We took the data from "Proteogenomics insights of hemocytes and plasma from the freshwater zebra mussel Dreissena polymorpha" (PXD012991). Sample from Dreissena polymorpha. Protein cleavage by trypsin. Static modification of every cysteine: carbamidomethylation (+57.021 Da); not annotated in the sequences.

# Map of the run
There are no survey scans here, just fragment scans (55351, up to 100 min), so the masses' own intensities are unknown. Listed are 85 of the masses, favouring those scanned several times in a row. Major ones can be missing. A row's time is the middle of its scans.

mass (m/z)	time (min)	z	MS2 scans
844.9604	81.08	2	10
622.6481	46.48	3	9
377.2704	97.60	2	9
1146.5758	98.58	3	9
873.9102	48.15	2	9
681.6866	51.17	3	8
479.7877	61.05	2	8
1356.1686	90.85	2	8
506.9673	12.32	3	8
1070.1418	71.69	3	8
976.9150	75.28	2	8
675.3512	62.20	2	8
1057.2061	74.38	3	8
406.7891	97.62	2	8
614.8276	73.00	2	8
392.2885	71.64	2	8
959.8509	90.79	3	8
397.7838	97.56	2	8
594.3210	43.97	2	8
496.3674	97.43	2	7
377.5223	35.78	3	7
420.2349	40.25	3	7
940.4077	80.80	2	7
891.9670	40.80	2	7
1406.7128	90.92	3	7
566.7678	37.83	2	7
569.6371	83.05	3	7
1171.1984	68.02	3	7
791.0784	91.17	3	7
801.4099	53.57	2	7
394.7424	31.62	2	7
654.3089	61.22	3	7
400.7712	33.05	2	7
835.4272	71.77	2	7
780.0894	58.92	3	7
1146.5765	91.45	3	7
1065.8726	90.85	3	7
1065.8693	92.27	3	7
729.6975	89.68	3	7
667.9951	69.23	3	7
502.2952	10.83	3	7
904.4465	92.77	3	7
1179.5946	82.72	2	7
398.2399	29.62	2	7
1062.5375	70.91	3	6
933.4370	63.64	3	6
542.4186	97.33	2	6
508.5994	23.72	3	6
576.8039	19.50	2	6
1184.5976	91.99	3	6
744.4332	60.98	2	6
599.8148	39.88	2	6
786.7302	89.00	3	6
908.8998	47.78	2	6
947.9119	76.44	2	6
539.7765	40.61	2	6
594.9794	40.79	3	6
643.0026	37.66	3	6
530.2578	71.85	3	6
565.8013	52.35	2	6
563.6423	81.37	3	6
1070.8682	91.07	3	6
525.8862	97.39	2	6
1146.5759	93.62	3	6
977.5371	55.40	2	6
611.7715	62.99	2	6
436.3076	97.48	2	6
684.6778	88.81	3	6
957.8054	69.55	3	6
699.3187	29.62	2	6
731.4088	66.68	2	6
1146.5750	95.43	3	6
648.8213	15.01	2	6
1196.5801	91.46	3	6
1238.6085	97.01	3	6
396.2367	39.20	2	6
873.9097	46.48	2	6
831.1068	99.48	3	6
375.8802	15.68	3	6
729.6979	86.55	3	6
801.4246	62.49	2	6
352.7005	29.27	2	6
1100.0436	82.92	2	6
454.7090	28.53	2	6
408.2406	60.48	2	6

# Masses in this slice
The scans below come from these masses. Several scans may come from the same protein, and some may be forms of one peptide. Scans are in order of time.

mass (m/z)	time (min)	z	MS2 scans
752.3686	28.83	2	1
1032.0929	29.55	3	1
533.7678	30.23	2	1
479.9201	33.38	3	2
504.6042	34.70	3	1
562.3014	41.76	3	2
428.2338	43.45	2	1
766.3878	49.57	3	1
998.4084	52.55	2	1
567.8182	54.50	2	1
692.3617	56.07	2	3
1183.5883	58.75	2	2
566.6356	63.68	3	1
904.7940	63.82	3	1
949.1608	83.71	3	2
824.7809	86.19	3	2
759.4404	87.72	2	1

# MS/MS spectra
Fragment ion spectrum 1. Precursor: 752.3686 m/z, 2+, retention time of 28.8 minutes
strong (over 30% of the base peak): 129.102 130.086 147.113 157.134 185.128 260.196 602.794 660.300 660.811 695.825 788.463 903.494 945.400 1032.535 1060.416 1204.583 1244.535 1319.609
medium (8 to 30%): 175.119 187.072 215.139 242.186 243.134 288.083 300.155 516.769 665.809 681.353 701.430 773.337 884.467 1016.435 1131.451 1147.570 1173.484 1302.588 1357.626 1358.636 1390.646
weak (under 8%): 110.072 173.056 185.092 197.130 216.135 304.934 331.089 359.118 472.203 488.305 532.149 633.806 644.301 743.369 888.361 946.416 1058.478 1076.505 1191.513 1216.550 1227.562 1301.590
Peptide matches:
  LADGDEDSGRVEIK - 99%
Source protein: SRCR domain-containing protein (DPMN_026702, A0A9D4LTW9)
Fragment ions: {"y1": 147.11, "y2": 260.20, "y4": 488.31, "y6": 701.43, "y7": 788.46, "y8": 903.49, "y9": 1032.54, "y9^2+": 516.77, "y10": 1147.57, "y11": 1204.58, "y11^2+": 602.79, "y12": 1319.61, "y12^2+": 660.30, "y13": 1390.65, "y13^2+": 695.83, "b2": 185.13, "b3": 300.16, "b5": 472.20, "b10": 1016.44, "b12": 1244.54, "b13": 1357.63, "y1-H2O": 129.10, "y1-NH3": 130.09, "y2-H2O": 242.19, "y12-H2O": 1301.59, "y12-NH3": 1302.59, "a2": 157.13, "a12": 1216.55, "precursor-H2O^2+": 743.37, "int. DG": 173.06, "int. AD": 187.07, "int. EI-CO": 215.14, "int. EI": 243.13, "int. DGD": 288.08, "int. ADGD": 359.12, "b13 isotope": 1358.64}

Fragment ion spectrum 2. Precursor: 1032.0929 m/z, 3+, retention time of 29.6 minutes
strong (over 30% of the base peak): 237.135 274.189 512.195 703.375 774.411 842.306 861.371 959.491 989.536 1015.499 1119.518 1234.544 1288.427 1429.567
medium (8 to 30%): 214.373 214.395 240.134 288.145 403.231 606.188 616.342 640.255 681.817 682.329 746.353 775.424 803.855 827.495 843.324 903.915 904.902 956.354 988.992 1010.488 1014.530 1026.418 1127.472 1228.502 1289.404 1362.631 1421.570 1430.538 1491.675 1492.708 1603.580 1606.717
Peptide matches:
  HVCDQSDNCGDLSDEKDCGQASNVEVR - 99%
Source protein: SRCR domain-containing protein (DPMN_026702, A0A9D4LTW9)
Fragment ions: {"y2": 274.19, "y3": 403.23, "y5": 616.34, "y6": 703.38, "y7": 774.41, "y9": 959.49, "y10": 1119.52, "y11": 1234.54, "y12": 1362.63, "y12^2+": 681.82, "y13": 1491.68, "y13^2+": 746.35, "y14": 1606.72, "y14^2+": 803.86, "y16^2+": 903.92, "y25^2+": 1429.57, "b2": 237.14, "b4": 512.20, "b5": 640.26, "b7": 842.31, "b8": 956.35, "b11": 1288.43, "b14": 1603.58, "precursor-NH3^3+": 1026.42}

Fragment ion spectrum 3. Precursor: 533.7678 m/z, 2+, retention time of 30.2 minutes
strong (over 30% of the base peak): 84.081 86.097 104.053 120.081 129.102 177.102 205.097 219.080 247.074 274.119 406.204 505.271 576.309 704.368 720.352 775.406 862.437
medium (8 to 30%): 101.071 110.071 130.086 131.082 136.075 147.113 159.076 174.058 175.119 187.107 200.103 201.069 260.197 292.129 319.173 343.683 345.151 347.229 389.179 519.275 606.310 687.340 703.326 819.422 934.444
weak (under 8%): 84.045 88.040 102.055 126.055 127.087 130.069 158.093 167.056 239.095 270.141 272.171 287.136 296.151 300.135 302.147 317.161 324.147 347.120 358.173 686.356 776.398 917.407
Peptide matches:
  GFSAQAVSGSR - 99%
Source protein: SRCR domain-containing protein (DPMN_026702, A0A9D4LTW9)
Fragment ions: {"y1": 175.12, "y3": 319.17, "y4": 406.20, "y5": 505.27, "y6": 576.31, "y7": 704.37, "y8": 775.41, "y9": 862.44, "b2": 205.10, "b3": 292.13, "y1-NH3": 158.09, "y3-NH3": 302.15, "y4-NH3": 389.18, "y7-H2O": 686.36, "y7-NH3": 687.34, "y7-H2O^2+": 343.68, "b3-H2O": 274.12, "a2": 177.10, "int. SA-CO": 131.08, "int. SA": 159.08, "int. VS": 187.11, "int. AQ": 200.10, "int. SAQ": 287.14, "int. SAQA": 358.17, "immonium Q-NH3": 84.05, "immonium Q": 101.07, "immonium F": 120.08}

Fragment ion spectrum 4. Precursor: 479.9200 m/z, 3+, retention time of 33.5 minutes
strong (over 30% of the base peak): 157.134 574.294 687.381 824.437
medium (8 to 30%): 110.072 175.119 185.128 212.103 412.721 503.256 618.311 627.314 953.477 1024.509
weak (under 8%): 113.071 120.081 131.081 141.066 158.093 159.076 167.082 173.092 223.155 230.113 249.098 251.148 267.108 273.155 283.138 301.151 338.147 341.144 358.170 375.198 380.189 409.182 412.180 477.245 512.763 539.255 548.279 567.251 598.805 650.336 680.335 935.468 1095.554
Peptide matches:
  AIGTAAEHIAQAER - 99%
Source protein: Uncharacterized protein (DPMN_194090, A0A9D3Y3I4)
Fragment ions: {"y1": 175.12, "y3": 375.20, "y4": 503.26, "y5": 574.29, "y6": 687.38, "y7": 824.44, "y7^2+": 412.72, "y8": 953.48, "y8^2+": 477.25, "y9": 1024.51, "y9^2+": 512.76, "y10": 1095.55, "y10^2+": 548.28, "y11^2+": 598.81, "y12^2+": 627.31, "b2": 185.13, "y1-NH3": 158.09, "y3-NH3": 358.17, "y8-H2O": 935.47, "y12-H2O^2+": 618.31, "a2": 157.13, "int. GT-CO": 131.08, "int. GT-H2O": 141.07, "int. GT": 159.08, "int. TA": 173.09, "int. GTA-H2O": 212.10, "int. HI-CO": 223.16, "int. GTA": 230.11, "int. EH-H2O": 249.10, "int. HI": 251.15, "int. EH": 267.11, "int. GTAA": 301.15, "int. AEH": 338.15, "int. AAEH": 409.18, "immonium H": 110.07}

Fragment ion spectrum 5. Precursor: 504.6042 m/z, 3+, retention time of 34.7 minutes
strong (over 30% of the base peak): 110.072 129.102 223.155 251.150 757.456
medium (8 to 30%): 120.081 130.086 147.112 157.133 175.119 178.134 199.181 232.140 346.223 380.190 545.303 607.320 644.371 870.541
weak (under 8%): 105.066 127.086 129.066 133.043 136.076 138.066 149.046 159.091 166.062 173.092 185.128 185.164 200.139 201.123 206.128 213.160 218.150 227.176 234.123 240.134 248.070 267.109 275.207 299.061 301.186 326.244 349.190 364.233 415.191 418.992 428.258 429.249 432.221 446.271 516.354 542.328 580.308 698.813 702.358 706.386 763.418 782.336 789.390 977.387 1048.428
Peptide matches:
  LHEVAGVSCLQK(+43.01)K - 90%
Source protein: SRCR domain-containing protein (DPMN_026702, A0A9D4LTW9)
Fragment ions: {"y1": 147.11, "y3": 446.27, "b2": 251.15, "b3": 380.19, "b4^2+": 240.13, "b6": 607.32, "b7": 706.39, "y1-H2O": 129.10, "y1-NH3": 130.09, "y2-NH3": 301.19, "y3-H2O": 428.26, "y3-NH3": 429.25, "y4-NH3": 542.33, "y5-NH3": 702.36, "y6-NH3": 789.39, "a2": 223.16, "int. AG": 129.07, "int. SC": 248.07, "int. HE": 267.11, "immonium H": 110.07, "immonium C(cam)": 133.04}

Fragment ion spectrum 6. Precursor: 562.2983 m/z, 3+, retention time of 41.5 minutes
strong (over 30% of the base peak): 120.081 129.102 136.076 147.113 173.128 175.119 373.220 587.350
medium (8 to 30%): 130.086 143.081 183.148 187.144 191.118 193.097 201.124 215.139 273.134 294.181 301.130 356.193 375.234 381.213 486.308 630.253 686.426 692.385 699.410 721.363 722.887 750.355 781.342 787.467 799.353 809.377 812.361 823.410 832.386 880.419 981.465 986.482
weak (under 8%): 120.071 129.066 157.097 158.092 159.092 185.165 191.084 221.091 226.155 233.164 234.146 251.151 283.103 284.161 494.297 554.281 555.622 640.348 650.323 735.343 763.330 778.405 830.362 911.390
Peptide matches:
  GVETHSSTVTVTLPTR - 99%
Source protein: VWFD domain-containing protein (DPMN_105036, A0A9D4H8U5)
Fragment ions: {"y1": 175.12, "y3": 373.22, "y4": 486.31, "y5": 587.35, "y5^2+": 294.18, "y6": 686.43, "y7": 787.47, "y9^2+": 494.30, "b2": 157.10, "b8": 799.35, "y1-NH3": 158.09, "y3-NH3": 356.19, "b8-H2O": 781.34, "b9-H2O": 880.42, "b10-H2O": 981.47, "a2": 129.10}

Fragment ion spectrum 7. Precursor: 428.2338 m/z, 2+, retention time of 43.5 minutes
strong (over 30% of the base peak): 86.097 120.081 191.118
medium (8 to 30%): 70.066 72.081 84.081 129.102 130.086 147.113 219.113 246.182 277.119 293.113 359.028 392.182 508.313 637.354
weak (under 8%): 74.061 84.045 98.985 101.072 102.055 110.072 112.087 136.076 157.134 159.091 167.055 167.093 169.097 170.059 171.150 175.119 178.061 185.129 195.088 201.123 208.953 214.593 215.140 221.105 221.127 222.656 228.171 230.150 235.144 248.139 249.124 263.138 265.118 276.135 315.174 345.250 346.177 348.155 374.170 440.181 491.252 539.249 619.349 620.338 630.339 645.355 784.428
Peptide matches:
  AFEYVVK - 99%
Source protein: Uncharacterized protein (DPMN_107826, A0A9D4K7M1)
Fragment ions: {"y1": 147.11, "y2": 246.18, "y3": 345.25, "y4": 508.31, "y5": 637.35, "y6": 784.43, "b2": 219.11, "b3": 348.16, "y1-H2O": 129.10, "y1-NH3": 130.09, "y2-H2O": 228.17, "y5-H2O": 619.35, "a2": 191.12, "int. YV-CO": 235.14, "int. FE-CO": 249.12, "int. YV": 263.14, "int. EY-CO": 265.12, "int. FE": 277.12, "int. EY": 293.11, "int. EYV-H2O": 374.17, "int. EYV": 392.18, "int. FEY": 440.18, "int. EYVV": 491.25, "int. FEYV": 539.25, "immonium V": 72.08, "immonium E-H2O": 84.05, "immonium K-NH3": 84.08, "immonium E": 102.06, "immonium F": 120.08, "immonium Y": 136.08}

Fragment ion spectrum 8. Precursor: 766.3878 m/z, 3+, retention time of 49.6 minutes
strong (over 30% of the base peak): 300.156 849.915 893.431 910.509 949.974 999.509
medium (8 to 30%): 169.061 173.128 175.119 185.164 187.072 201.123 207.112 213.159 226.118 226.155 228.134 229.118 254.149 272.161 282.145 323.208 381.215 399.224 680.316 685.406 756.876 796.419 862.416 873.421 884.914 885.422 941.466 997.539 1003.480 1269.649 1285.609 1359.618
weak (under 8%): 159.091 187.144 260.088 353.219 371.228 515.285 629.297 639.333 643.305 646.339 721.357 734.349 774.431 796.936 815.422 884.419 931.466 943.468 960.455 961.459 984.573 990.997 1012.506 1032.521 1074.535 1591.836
Peptide matches:
  EGIVLSWARPGQGGYSHVNNR - 99%
Source protein: Uncharacterized protein (DPMN_107826, A0A9D4K7M1)
Fragment ions: {"y1": 175.12, "y5": 639.33, "y9": 1003.48, "y12": 1285.61, "y12^2+": 643.31, "y13^2+": 721.36, "y14^2+": 756.88, "y15^2+": 849.92, "y16^2+": 893.43, "y17^2+": 949.97, "y18^2+": 999.51, "b2": 187.07, "b3": 300.16, "b4": 399.22, "y16-H2O^2+": 884.42, "y16-NH3^2+": 884.91, "y17-NH3^2+": 941.47, "y18-NH3^2+": 991.00, "b2-H2O": 169.06, "b3-H2O": 282.15, "b4-H2O": 381.22, "a3": 272.16, "a4": 371.23, "int. LS-CO": 173.13, "int. IV-CO": 185.16, "int. LS": 201.12, "int. IV": 213.16, "immonium W": 159.09, "y16-NH3^2+ isotope": 885.42}

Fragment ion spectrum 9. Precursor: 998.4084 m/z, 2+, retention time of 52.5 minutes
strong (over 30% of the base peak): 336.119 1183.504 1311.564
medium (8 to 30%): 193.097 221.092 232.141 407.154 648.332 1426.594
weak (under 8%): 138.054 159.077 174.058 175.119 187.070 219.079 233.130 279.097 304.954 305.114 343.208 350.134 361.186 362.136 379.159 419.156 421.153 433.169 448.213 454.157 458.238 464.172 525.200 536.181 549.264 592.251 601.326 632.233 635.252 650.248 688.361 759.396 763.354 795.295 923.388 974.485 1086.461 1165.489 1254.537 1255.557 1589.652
Peptide matches:
  GYDAYDGAPYCDVTSEGR - 99%
Source protein: Uncharacterized protein (DPMN_107826, A0A9D4K7M1)
Fragment ions: {"y1": 175.12, "y2": 232.14, "y3": 361.19, "y4": 448.21, "y5": 549.26, "y6": 648.33, "y7": 763.35, "y8": 923.39, "y9": 1086.46, "y10": 1183.50, "y10^2+": 592.25, "y11": 1254.54, "y12": 1311.56, "y13": 1426.59, "y14": 1589.65, "b2": 221.09, "b3": 336.12, "b4": 407.15, "y10-H2O": 1165.49, "b8-H2O": 795.30, "a2": 193.10, "a4": 379.16, "int. DA-CO": 159.08, "int. DA": 187.07, "int. YD": 279.10, "int. YDA": 350.13, "int. PYC": 421.15, "int. PYCD": 536.18, "int. PYCDV": 635.25}

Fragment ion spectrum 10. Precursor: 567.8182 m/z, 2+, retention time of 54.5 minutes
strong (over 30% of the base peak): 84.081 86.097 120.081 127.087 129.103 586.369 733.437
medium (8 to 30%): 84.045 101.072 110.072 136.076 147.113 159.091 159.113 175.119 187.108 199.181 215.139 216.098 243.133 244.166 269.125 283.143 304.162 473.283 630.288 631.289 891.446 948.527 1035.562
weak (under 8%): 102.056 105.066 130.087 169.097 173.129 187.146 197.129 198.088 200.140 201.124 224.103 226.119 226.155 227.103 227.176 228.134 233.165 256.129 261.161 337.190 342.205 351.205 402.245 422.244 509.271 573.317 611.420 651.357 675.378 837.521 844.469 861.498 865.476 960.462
Peptide matches:
  VSSQFLANIR - 99%
Source protein: VWFD domain-containing protein (DPMN_105036, A0A9D4H8U5)
Fragment ions: {"y1": 175.12, "y3": 402.25, "y4": 473.28, "y5": 586.37, "y6": 733.44, "y7": 861.50, "y8": 948.53, "y9": 1035.56, "b2": 187.11, "y7-NH3": 844.47, "b2-H2O": 169.10, "b3-H2O": 256.13, "a2": 159.11, "int. SQ-H2O": 198.09, "int. NI-CO": 200.14, "int. SQ": 216.10, "int. NI": 228.13, "int. FL-CO": 233.17, "int. FL": 261.16, "immonium Q-NH3": 84.05, "immonium L/I": 86.10, "immonium Q": 101.07, "immonium F": 120.08}

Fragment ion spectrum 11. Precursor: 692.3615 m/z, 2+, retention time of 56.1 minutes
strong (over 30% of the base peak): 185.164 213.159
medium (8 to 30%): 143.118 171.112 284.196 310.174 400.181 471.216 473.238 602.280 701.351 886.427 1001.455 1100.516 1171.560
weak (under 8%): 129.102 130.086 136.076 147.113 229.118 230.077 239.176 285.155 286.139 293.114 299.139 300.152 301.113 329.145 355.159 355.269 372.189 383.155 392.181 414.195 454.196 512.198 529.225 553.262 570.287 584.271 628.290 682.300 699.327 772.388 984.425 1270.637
Peptide matches:
  LVAVDNAVEYYK - 99%
Source protein: Uncharacterized protein (DPMN_194090, A0A9D3Y3I4)
Fragment ions: {"y1": 147.11, "y2": 310.17, "y3": 473.24, "y4": 602.28, "y5": 701.35, "y6": 772.39, "y7": 886.43, "y8": 1001.46, "y9": 1100.52, "y10": 1171.56, "y11": 1270.64, "b2": 213.16, "b3": 284.20, "y1-H2O": 129.10, "y1-NH3": 130.09, "y4-H2O": 584.27, "y8-NH3": 984.43, "a2": 185.16, "int. VA-CO": 143.12, "int. VA": 171.11, "int. VE": 229.12, "int. DN": 230.08, "int. NAV": 285.16, "int. AVD": 286.14, "int. EY": 293.11, "int. AVE": 300.15, "int. DNA": 301.11, "int. VDN": 329.15, "int. VEY": 392.18, "int. AVDN": 400.18, "int. NAVE": 414.20, "immonium Y": 136.08}

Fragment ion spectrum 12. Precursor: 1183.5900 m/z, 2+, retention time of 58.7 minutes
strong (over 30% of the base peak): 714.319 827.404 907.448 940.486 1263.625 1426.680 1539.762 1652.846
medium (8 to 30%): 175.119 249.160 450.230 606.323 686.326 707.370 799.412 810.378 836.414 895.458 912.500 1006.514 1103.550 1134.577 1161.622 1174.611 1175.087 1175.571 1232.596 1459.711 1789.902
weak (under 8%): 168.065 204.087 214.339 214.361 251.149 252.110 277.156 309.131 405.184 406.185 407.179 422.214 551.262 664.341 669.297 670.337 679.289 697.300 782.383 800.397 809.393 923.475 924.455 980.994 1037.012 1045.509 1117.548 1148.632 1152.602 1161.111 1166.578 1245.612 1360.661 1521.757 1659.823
Peptide matches:
  YLEGNHLIYEQVAETGVSSTR - 99%
Source protein: Uncharacterized protein (DPMN_194090, A0A9D3Y3I4)
Fragment ions: {"y1": 175.12, "y4": 450.23, "y6": 606.32, "y7": 707.37, "y8": 836.41, "y9": 907.45, "y10": 1006.51, "y11": 1134.58, "y12": 1263.63, "y13": 1426.68, "y14": 1539.76, "y15": 1652.85, "y16": 1789.90, "y16^2+": 895.46, "y18^2+": 980.99, "y19^2+": 1045.51, "b2": 277.16, "b6": 714.32, "b7": 827.40, "b8": 940.49, "b9": 1103.55, "b10": 1232.60, "b11": 1360.66, "b12": 1459.71, "y11-NH3": 1117.55, "y12-H2O": 1245.61, "y14-H2O": 1521.76, "b6-NH3": 697.30, "b7-H2O": 809.39, "b7-NH3": 810.38, "b8-NH3": 923.48, "b19-H2O^2+": 1037.01, "a2": 249.16, "a6": 686.33, "a7": 799.41, "a8": 912.50, "precursor-NH3^2+": 1175.09, "int. HL": 251.15, "int. NH": 252.11, "int. GNH": 309.13, "int. GNHL": 422.21}

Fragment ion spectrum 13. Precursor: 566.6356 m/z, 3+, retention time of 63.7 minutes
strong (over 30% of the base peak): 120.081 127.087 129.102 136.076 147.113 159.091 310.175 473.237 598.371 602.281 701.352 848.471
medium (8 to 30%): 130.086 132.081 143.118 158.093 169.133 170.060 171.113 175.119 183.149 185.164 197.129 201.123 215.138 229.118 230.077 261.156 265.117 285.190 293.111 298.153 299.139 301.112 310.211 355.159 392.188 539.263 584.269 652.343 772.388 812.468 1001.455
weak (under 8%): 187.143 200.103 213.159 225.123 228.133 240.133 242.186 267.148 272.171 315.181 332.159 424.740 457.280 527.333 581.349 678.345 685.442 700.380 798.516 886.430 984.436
Against scan 11, this peptide measures about 314.18 Da heavier. Recurring here: that scan's y1, y2, y3, y4, y5, y6, y7 and y8. Moved by the same mass: that scan's b2 to 527.33 (b4 here), b3 to 598.37 (b5 here).
Peptide matches:
  WKLVAVDNAVEYYK - 99%
Source protein: Uncharacterized protein (DPMN_194090, A0A9D3Y3I4)
Fragment ions: {"y1": 147.11, "y2": 310.18, "y3": 473.24, "y4": 602.28, "y5": 701.35, "y6": 772.39, "y7": 886.43, "y8": 1001.46, "b2": 315.18, "b2^2+": 158.09, "b4": 527.33, "b5": 598.37, "b7": 812.47, "y1-H2O": 129.10, "y1-NH3": 130.09, "y4-H2O": 584.27, "y8-NH3": 984.44, "b2-NH3": 298.15, "b5-NH3": 581.35, "int. VA-CO": 143.12, "int. VA": 171.11, "int. LV-CO": 185.16, "int. VE-CO": 201.12, "int. LV": 213.16, "int. VE": 229.12, "int. DN": 230.08, "int. KL": 242.19, "int. EY-CO": 265.12, "int. EY": 293.11, "int. DNA": 301.11, "immonium Y": 136.08, "immonium W": 159.09}

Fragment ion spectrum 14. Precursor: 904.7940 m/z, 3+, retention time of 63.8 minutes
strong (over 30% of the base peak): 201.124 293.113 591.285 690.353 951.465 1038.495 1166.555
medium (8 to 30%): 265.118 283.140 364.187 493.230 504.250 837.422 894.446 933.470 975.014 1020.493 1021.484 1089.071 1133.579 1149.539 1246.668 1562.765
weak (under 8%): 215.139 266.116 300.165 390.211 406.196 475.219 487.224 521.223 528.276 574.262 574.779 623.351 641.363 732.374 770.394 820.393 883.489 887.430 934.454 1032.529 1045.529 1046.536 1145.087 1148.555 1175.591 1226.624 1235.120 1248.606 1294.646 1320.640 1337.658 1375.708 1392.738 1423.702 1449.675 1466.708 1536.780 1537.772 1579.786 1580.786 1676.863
Peptide matches:
  TVYELDGNKLLEK(+43.01)QSGGFVSNNTR - 90%
Source protein: Uncharacterized protein (DPMN_194090, A0A9D3Y3I4)
Fragment ions: {"y3": 390.21, "y4": 504.25, "y5": 591.29, "y6": 690.35, "y7": 837.42, "y8": 894.45, "y9": 951.47, "y10": 1038.50, "y11": 1166.56, "y12": 1337.66, "y13": 1466.71, "y14": 1579.79, "b2": 201.12, "b3": 364.19, "b4": 493.23, "b9": 1020.49, "b10": 1133.58, "b11": 1246.67, "b12": 1375.71, "y4-NH3": 487.22, "y5-NH3": 574.26, "y7-NH3": 820.39, "y11-H2O": 1148.56, "y11-NH3": 1149.54, "y11-H2O^2+": 574.78, "y12-NH3": 1320.64, "y13-NH3": 1449.68, "y14-NH3": 1562.77, "b4-H2O": 475.22, "int. YE-CO": 265.12, "int. YE": 293.11, "int. K(+43.01)Q": 300.17, "int. YEL": 406.20, "int. YELD": 521.22, "y14 isotope": 1580.79}

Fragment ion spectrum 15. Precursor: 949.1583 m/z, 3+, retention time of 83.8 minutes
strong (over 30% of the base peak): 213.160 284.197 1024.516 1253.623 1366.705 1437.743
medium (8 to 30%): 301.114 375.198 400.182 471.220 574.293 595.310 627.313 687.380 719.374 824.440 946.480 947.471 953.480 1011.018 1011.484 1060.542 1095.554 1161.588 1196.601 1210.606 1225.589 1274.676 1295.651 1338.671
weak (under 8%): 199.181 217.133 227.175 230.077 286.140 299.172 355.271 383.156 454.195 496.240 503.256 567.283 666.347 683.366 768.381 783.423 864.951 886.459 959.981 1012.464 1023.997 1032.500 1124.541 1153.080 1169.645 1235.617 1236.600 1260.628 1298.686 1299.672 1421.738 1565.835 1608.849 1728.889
Peptide matches: no confident match

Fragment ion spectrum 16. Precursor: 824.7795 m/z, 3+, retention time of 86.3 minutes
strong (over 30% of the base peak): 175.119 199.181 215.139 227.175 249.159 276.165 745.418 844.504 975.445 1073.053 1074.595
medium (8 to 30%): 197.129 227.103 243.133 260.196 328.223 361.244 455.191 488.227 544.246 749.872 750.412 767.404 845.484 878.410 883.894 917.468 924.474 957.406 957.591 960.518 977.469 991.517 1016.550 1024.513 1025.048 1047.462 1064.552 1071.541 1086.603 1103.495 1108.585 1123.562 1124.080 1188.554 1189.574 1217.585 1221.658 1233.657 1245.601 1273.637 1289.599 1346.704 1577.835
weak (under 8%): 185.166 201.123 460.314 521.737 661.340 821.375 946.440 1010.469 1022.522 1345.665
Peptide matches:
  LLTPENNIVQEIEIVGNNVTLK with a sodium ion in place of a proton (+21.982 Da) (unlocalised) - 90%
Source protein: Uncharacterized protein (DPMN_194090, A0A9D3Y3I4)
Fragment ions: {"y2": 260.20, "y3": 361.24, "y4": 460.31, "y7": 745.42, "y8": 844.50, "y9": 957.59, "y10": 1108.59, "y11": 1221.66, "y14": 1577.84, "y19^2+": 1073.05, "b2": 227.18, "b3": 328.22, "y19-NH3^2+": 1064.55, "b11-H2O": 1233.66, "a2": 199.18, "int. PENN": 455.19}

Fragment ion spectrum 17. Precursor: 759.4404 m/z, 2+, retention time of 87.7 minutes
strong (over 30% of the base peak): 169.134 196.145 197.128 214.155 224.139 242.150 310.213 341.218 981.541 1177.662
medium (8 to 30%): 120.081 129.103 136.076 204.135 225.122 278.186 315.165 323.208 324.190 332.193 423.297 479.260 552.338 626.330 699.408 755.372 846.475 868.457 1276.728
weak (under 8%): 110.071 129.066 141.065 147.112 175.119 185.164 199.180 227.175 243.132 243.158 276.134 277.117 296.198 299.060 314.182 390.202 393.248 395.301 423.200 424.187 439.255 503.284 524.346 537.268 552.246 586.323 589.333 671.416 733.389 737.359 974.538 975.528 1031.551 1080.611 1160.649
Peptide matches:
  QLVPVLIEFFQGK - 99%
Source protein: Uncharacterized protein (DPMN_107826, A0A9D4K7M1)
Fragment ions: {"y1": 147.11, "y2": 204.14, "y3": 332.19, "y4": 479.26, "y5": 626.33, "y6": 755.37, "y7": 868.46, "y8": 981.54, "y9": 1080.61, "y10": 1177.66, "y10^2+": 589.33, "y11": 1276.73, "b2": 242.15, "b3": 341.22, "y1-H2O": 129.10, "y3-H2O": 314.18, "y3-NH3": 315.17, "y6-H2O": 737.36, "b2-H2O": 224.14, "b2-NH3": 225.12, "b3-H2O": 323.21, "b3-NH3": 324.19, "a2": 214.16, "int. VP-CO": 169.13, "int. VP": 197.13, "int. LI-CO": 199.18, "int. LI": 227.18, "int. IE": 243.13, "int. FQ": 276.13, "int. EF": 277.12, "int. VPV": 296.20, "int. LVP": 310.21, "int. IEF": 390.20, "int. FFQ": 423.20, "int. PVLI": 423.30, "int. EFF": 424.19, "int. LIEF": 503.28, "int. IEFF": 537.27, "int. EFFQ": 552.25, "int. PVLIE": 552.34, "int. PVLIEF": 699.41, "immonium F": 120.08}

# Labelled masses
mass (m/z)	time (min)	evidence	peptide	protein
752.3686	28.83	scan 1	LADGDEDSGRVEIK	SRCR domain-containing protein (A0A9D4LTW9)
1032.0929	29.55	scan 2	HVCDQSDNCGDLSDEKDCGQASNVEVR	SRCR domain-containing protein (A0A9D4LTW9)
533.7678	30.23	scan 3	GFSAQAVSGSR	SRCR domain-containing protein (A0A9D4LTW9)
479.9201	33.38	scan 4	AIGTAAEHIAQAER	Uncharacterized protein (A0A9D3Y3I4)
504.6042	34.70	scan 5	LHEVAGVSCLQK(+43.01)K	SRCR domain-containing protein (A0A9D4LTW9)
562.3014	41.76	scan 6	GVETHSSTVTVTLPTR	VWFD domain-containing protein (A0A9D4H8U5)
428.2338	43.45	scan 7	AFEYVVK	Uncharacterized protein (A0A9D4K7M1)
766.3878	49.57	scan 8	EGIVLSWARPGQGGYSHVNNR	Uncharacterized protein (A0A9D4K7M1)
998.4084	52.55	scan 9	GYDAYDGAPYCDVTSEGR	Uncharacterized protein (A0A9D4K7M1)
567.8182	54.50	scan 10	VSSQFLANIR	VWFD domain-containing protein (A0A9D4H8U5)
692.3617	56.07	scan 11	LVAVDNAVEYYK	Uncharacterized protein (A0A9D3Y3I4)
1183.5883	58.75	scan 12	YLEGNHLIYEQVAETGVSSTR	Uncharacterized protein (A0A9D3Y3I4)
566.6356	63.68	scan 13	WKLVAVDNAVEYYK	Uncharacterized protein (A0A9D3Y3I4)
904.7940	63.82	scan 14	TVYELDGNKLLEK(+43.01)QSGGFVSNNTR	Uncharacterized protein (A0A9D3Y3I4)
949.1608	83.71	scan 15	unknown	-
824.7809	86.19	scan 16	LLTPENNIVQEIEIVGNNVTLK with a sodium ion in place of a proton (+21.982 Da) (unlocalised)	Uncharacterized protein (A0A9D3Y3I4)
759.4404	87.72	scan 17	QLVPVLIEFFQGK	Uncharacterized protein (A0A9D4K7M1)

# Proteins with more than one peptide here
- Scans 1, 2, 3 and 5: 4 peptides of SRCR domain-containing protein (DPMN_026702, A0A9D4LTW9). These scans cover residues 22-62, 91-101 and 138-150 of its 406 residues.
- Scans 4, 11, 12, 13, 14 and 16: 6 peptides of Uncharacterized protein (DPMN_194090, A0A9D3Y3I4). These scans cover residues 11-60 and 90-134 of its 139 residues.
- Scans 6 and 10: 2 peptides of VWFD domain-containing protein (DPMN_105036, A0A9D4H8U5). These scans cover residues 159-168 and 651-666 of its 1910 residues.
- Scans 7, 8, 9 and 17: 4 peptides of Uncharacterized protein (DPMN_107826, A0A9D4K7M1). These scans cover residues 32-44, 68-85 and 131-158 of its 206 residues.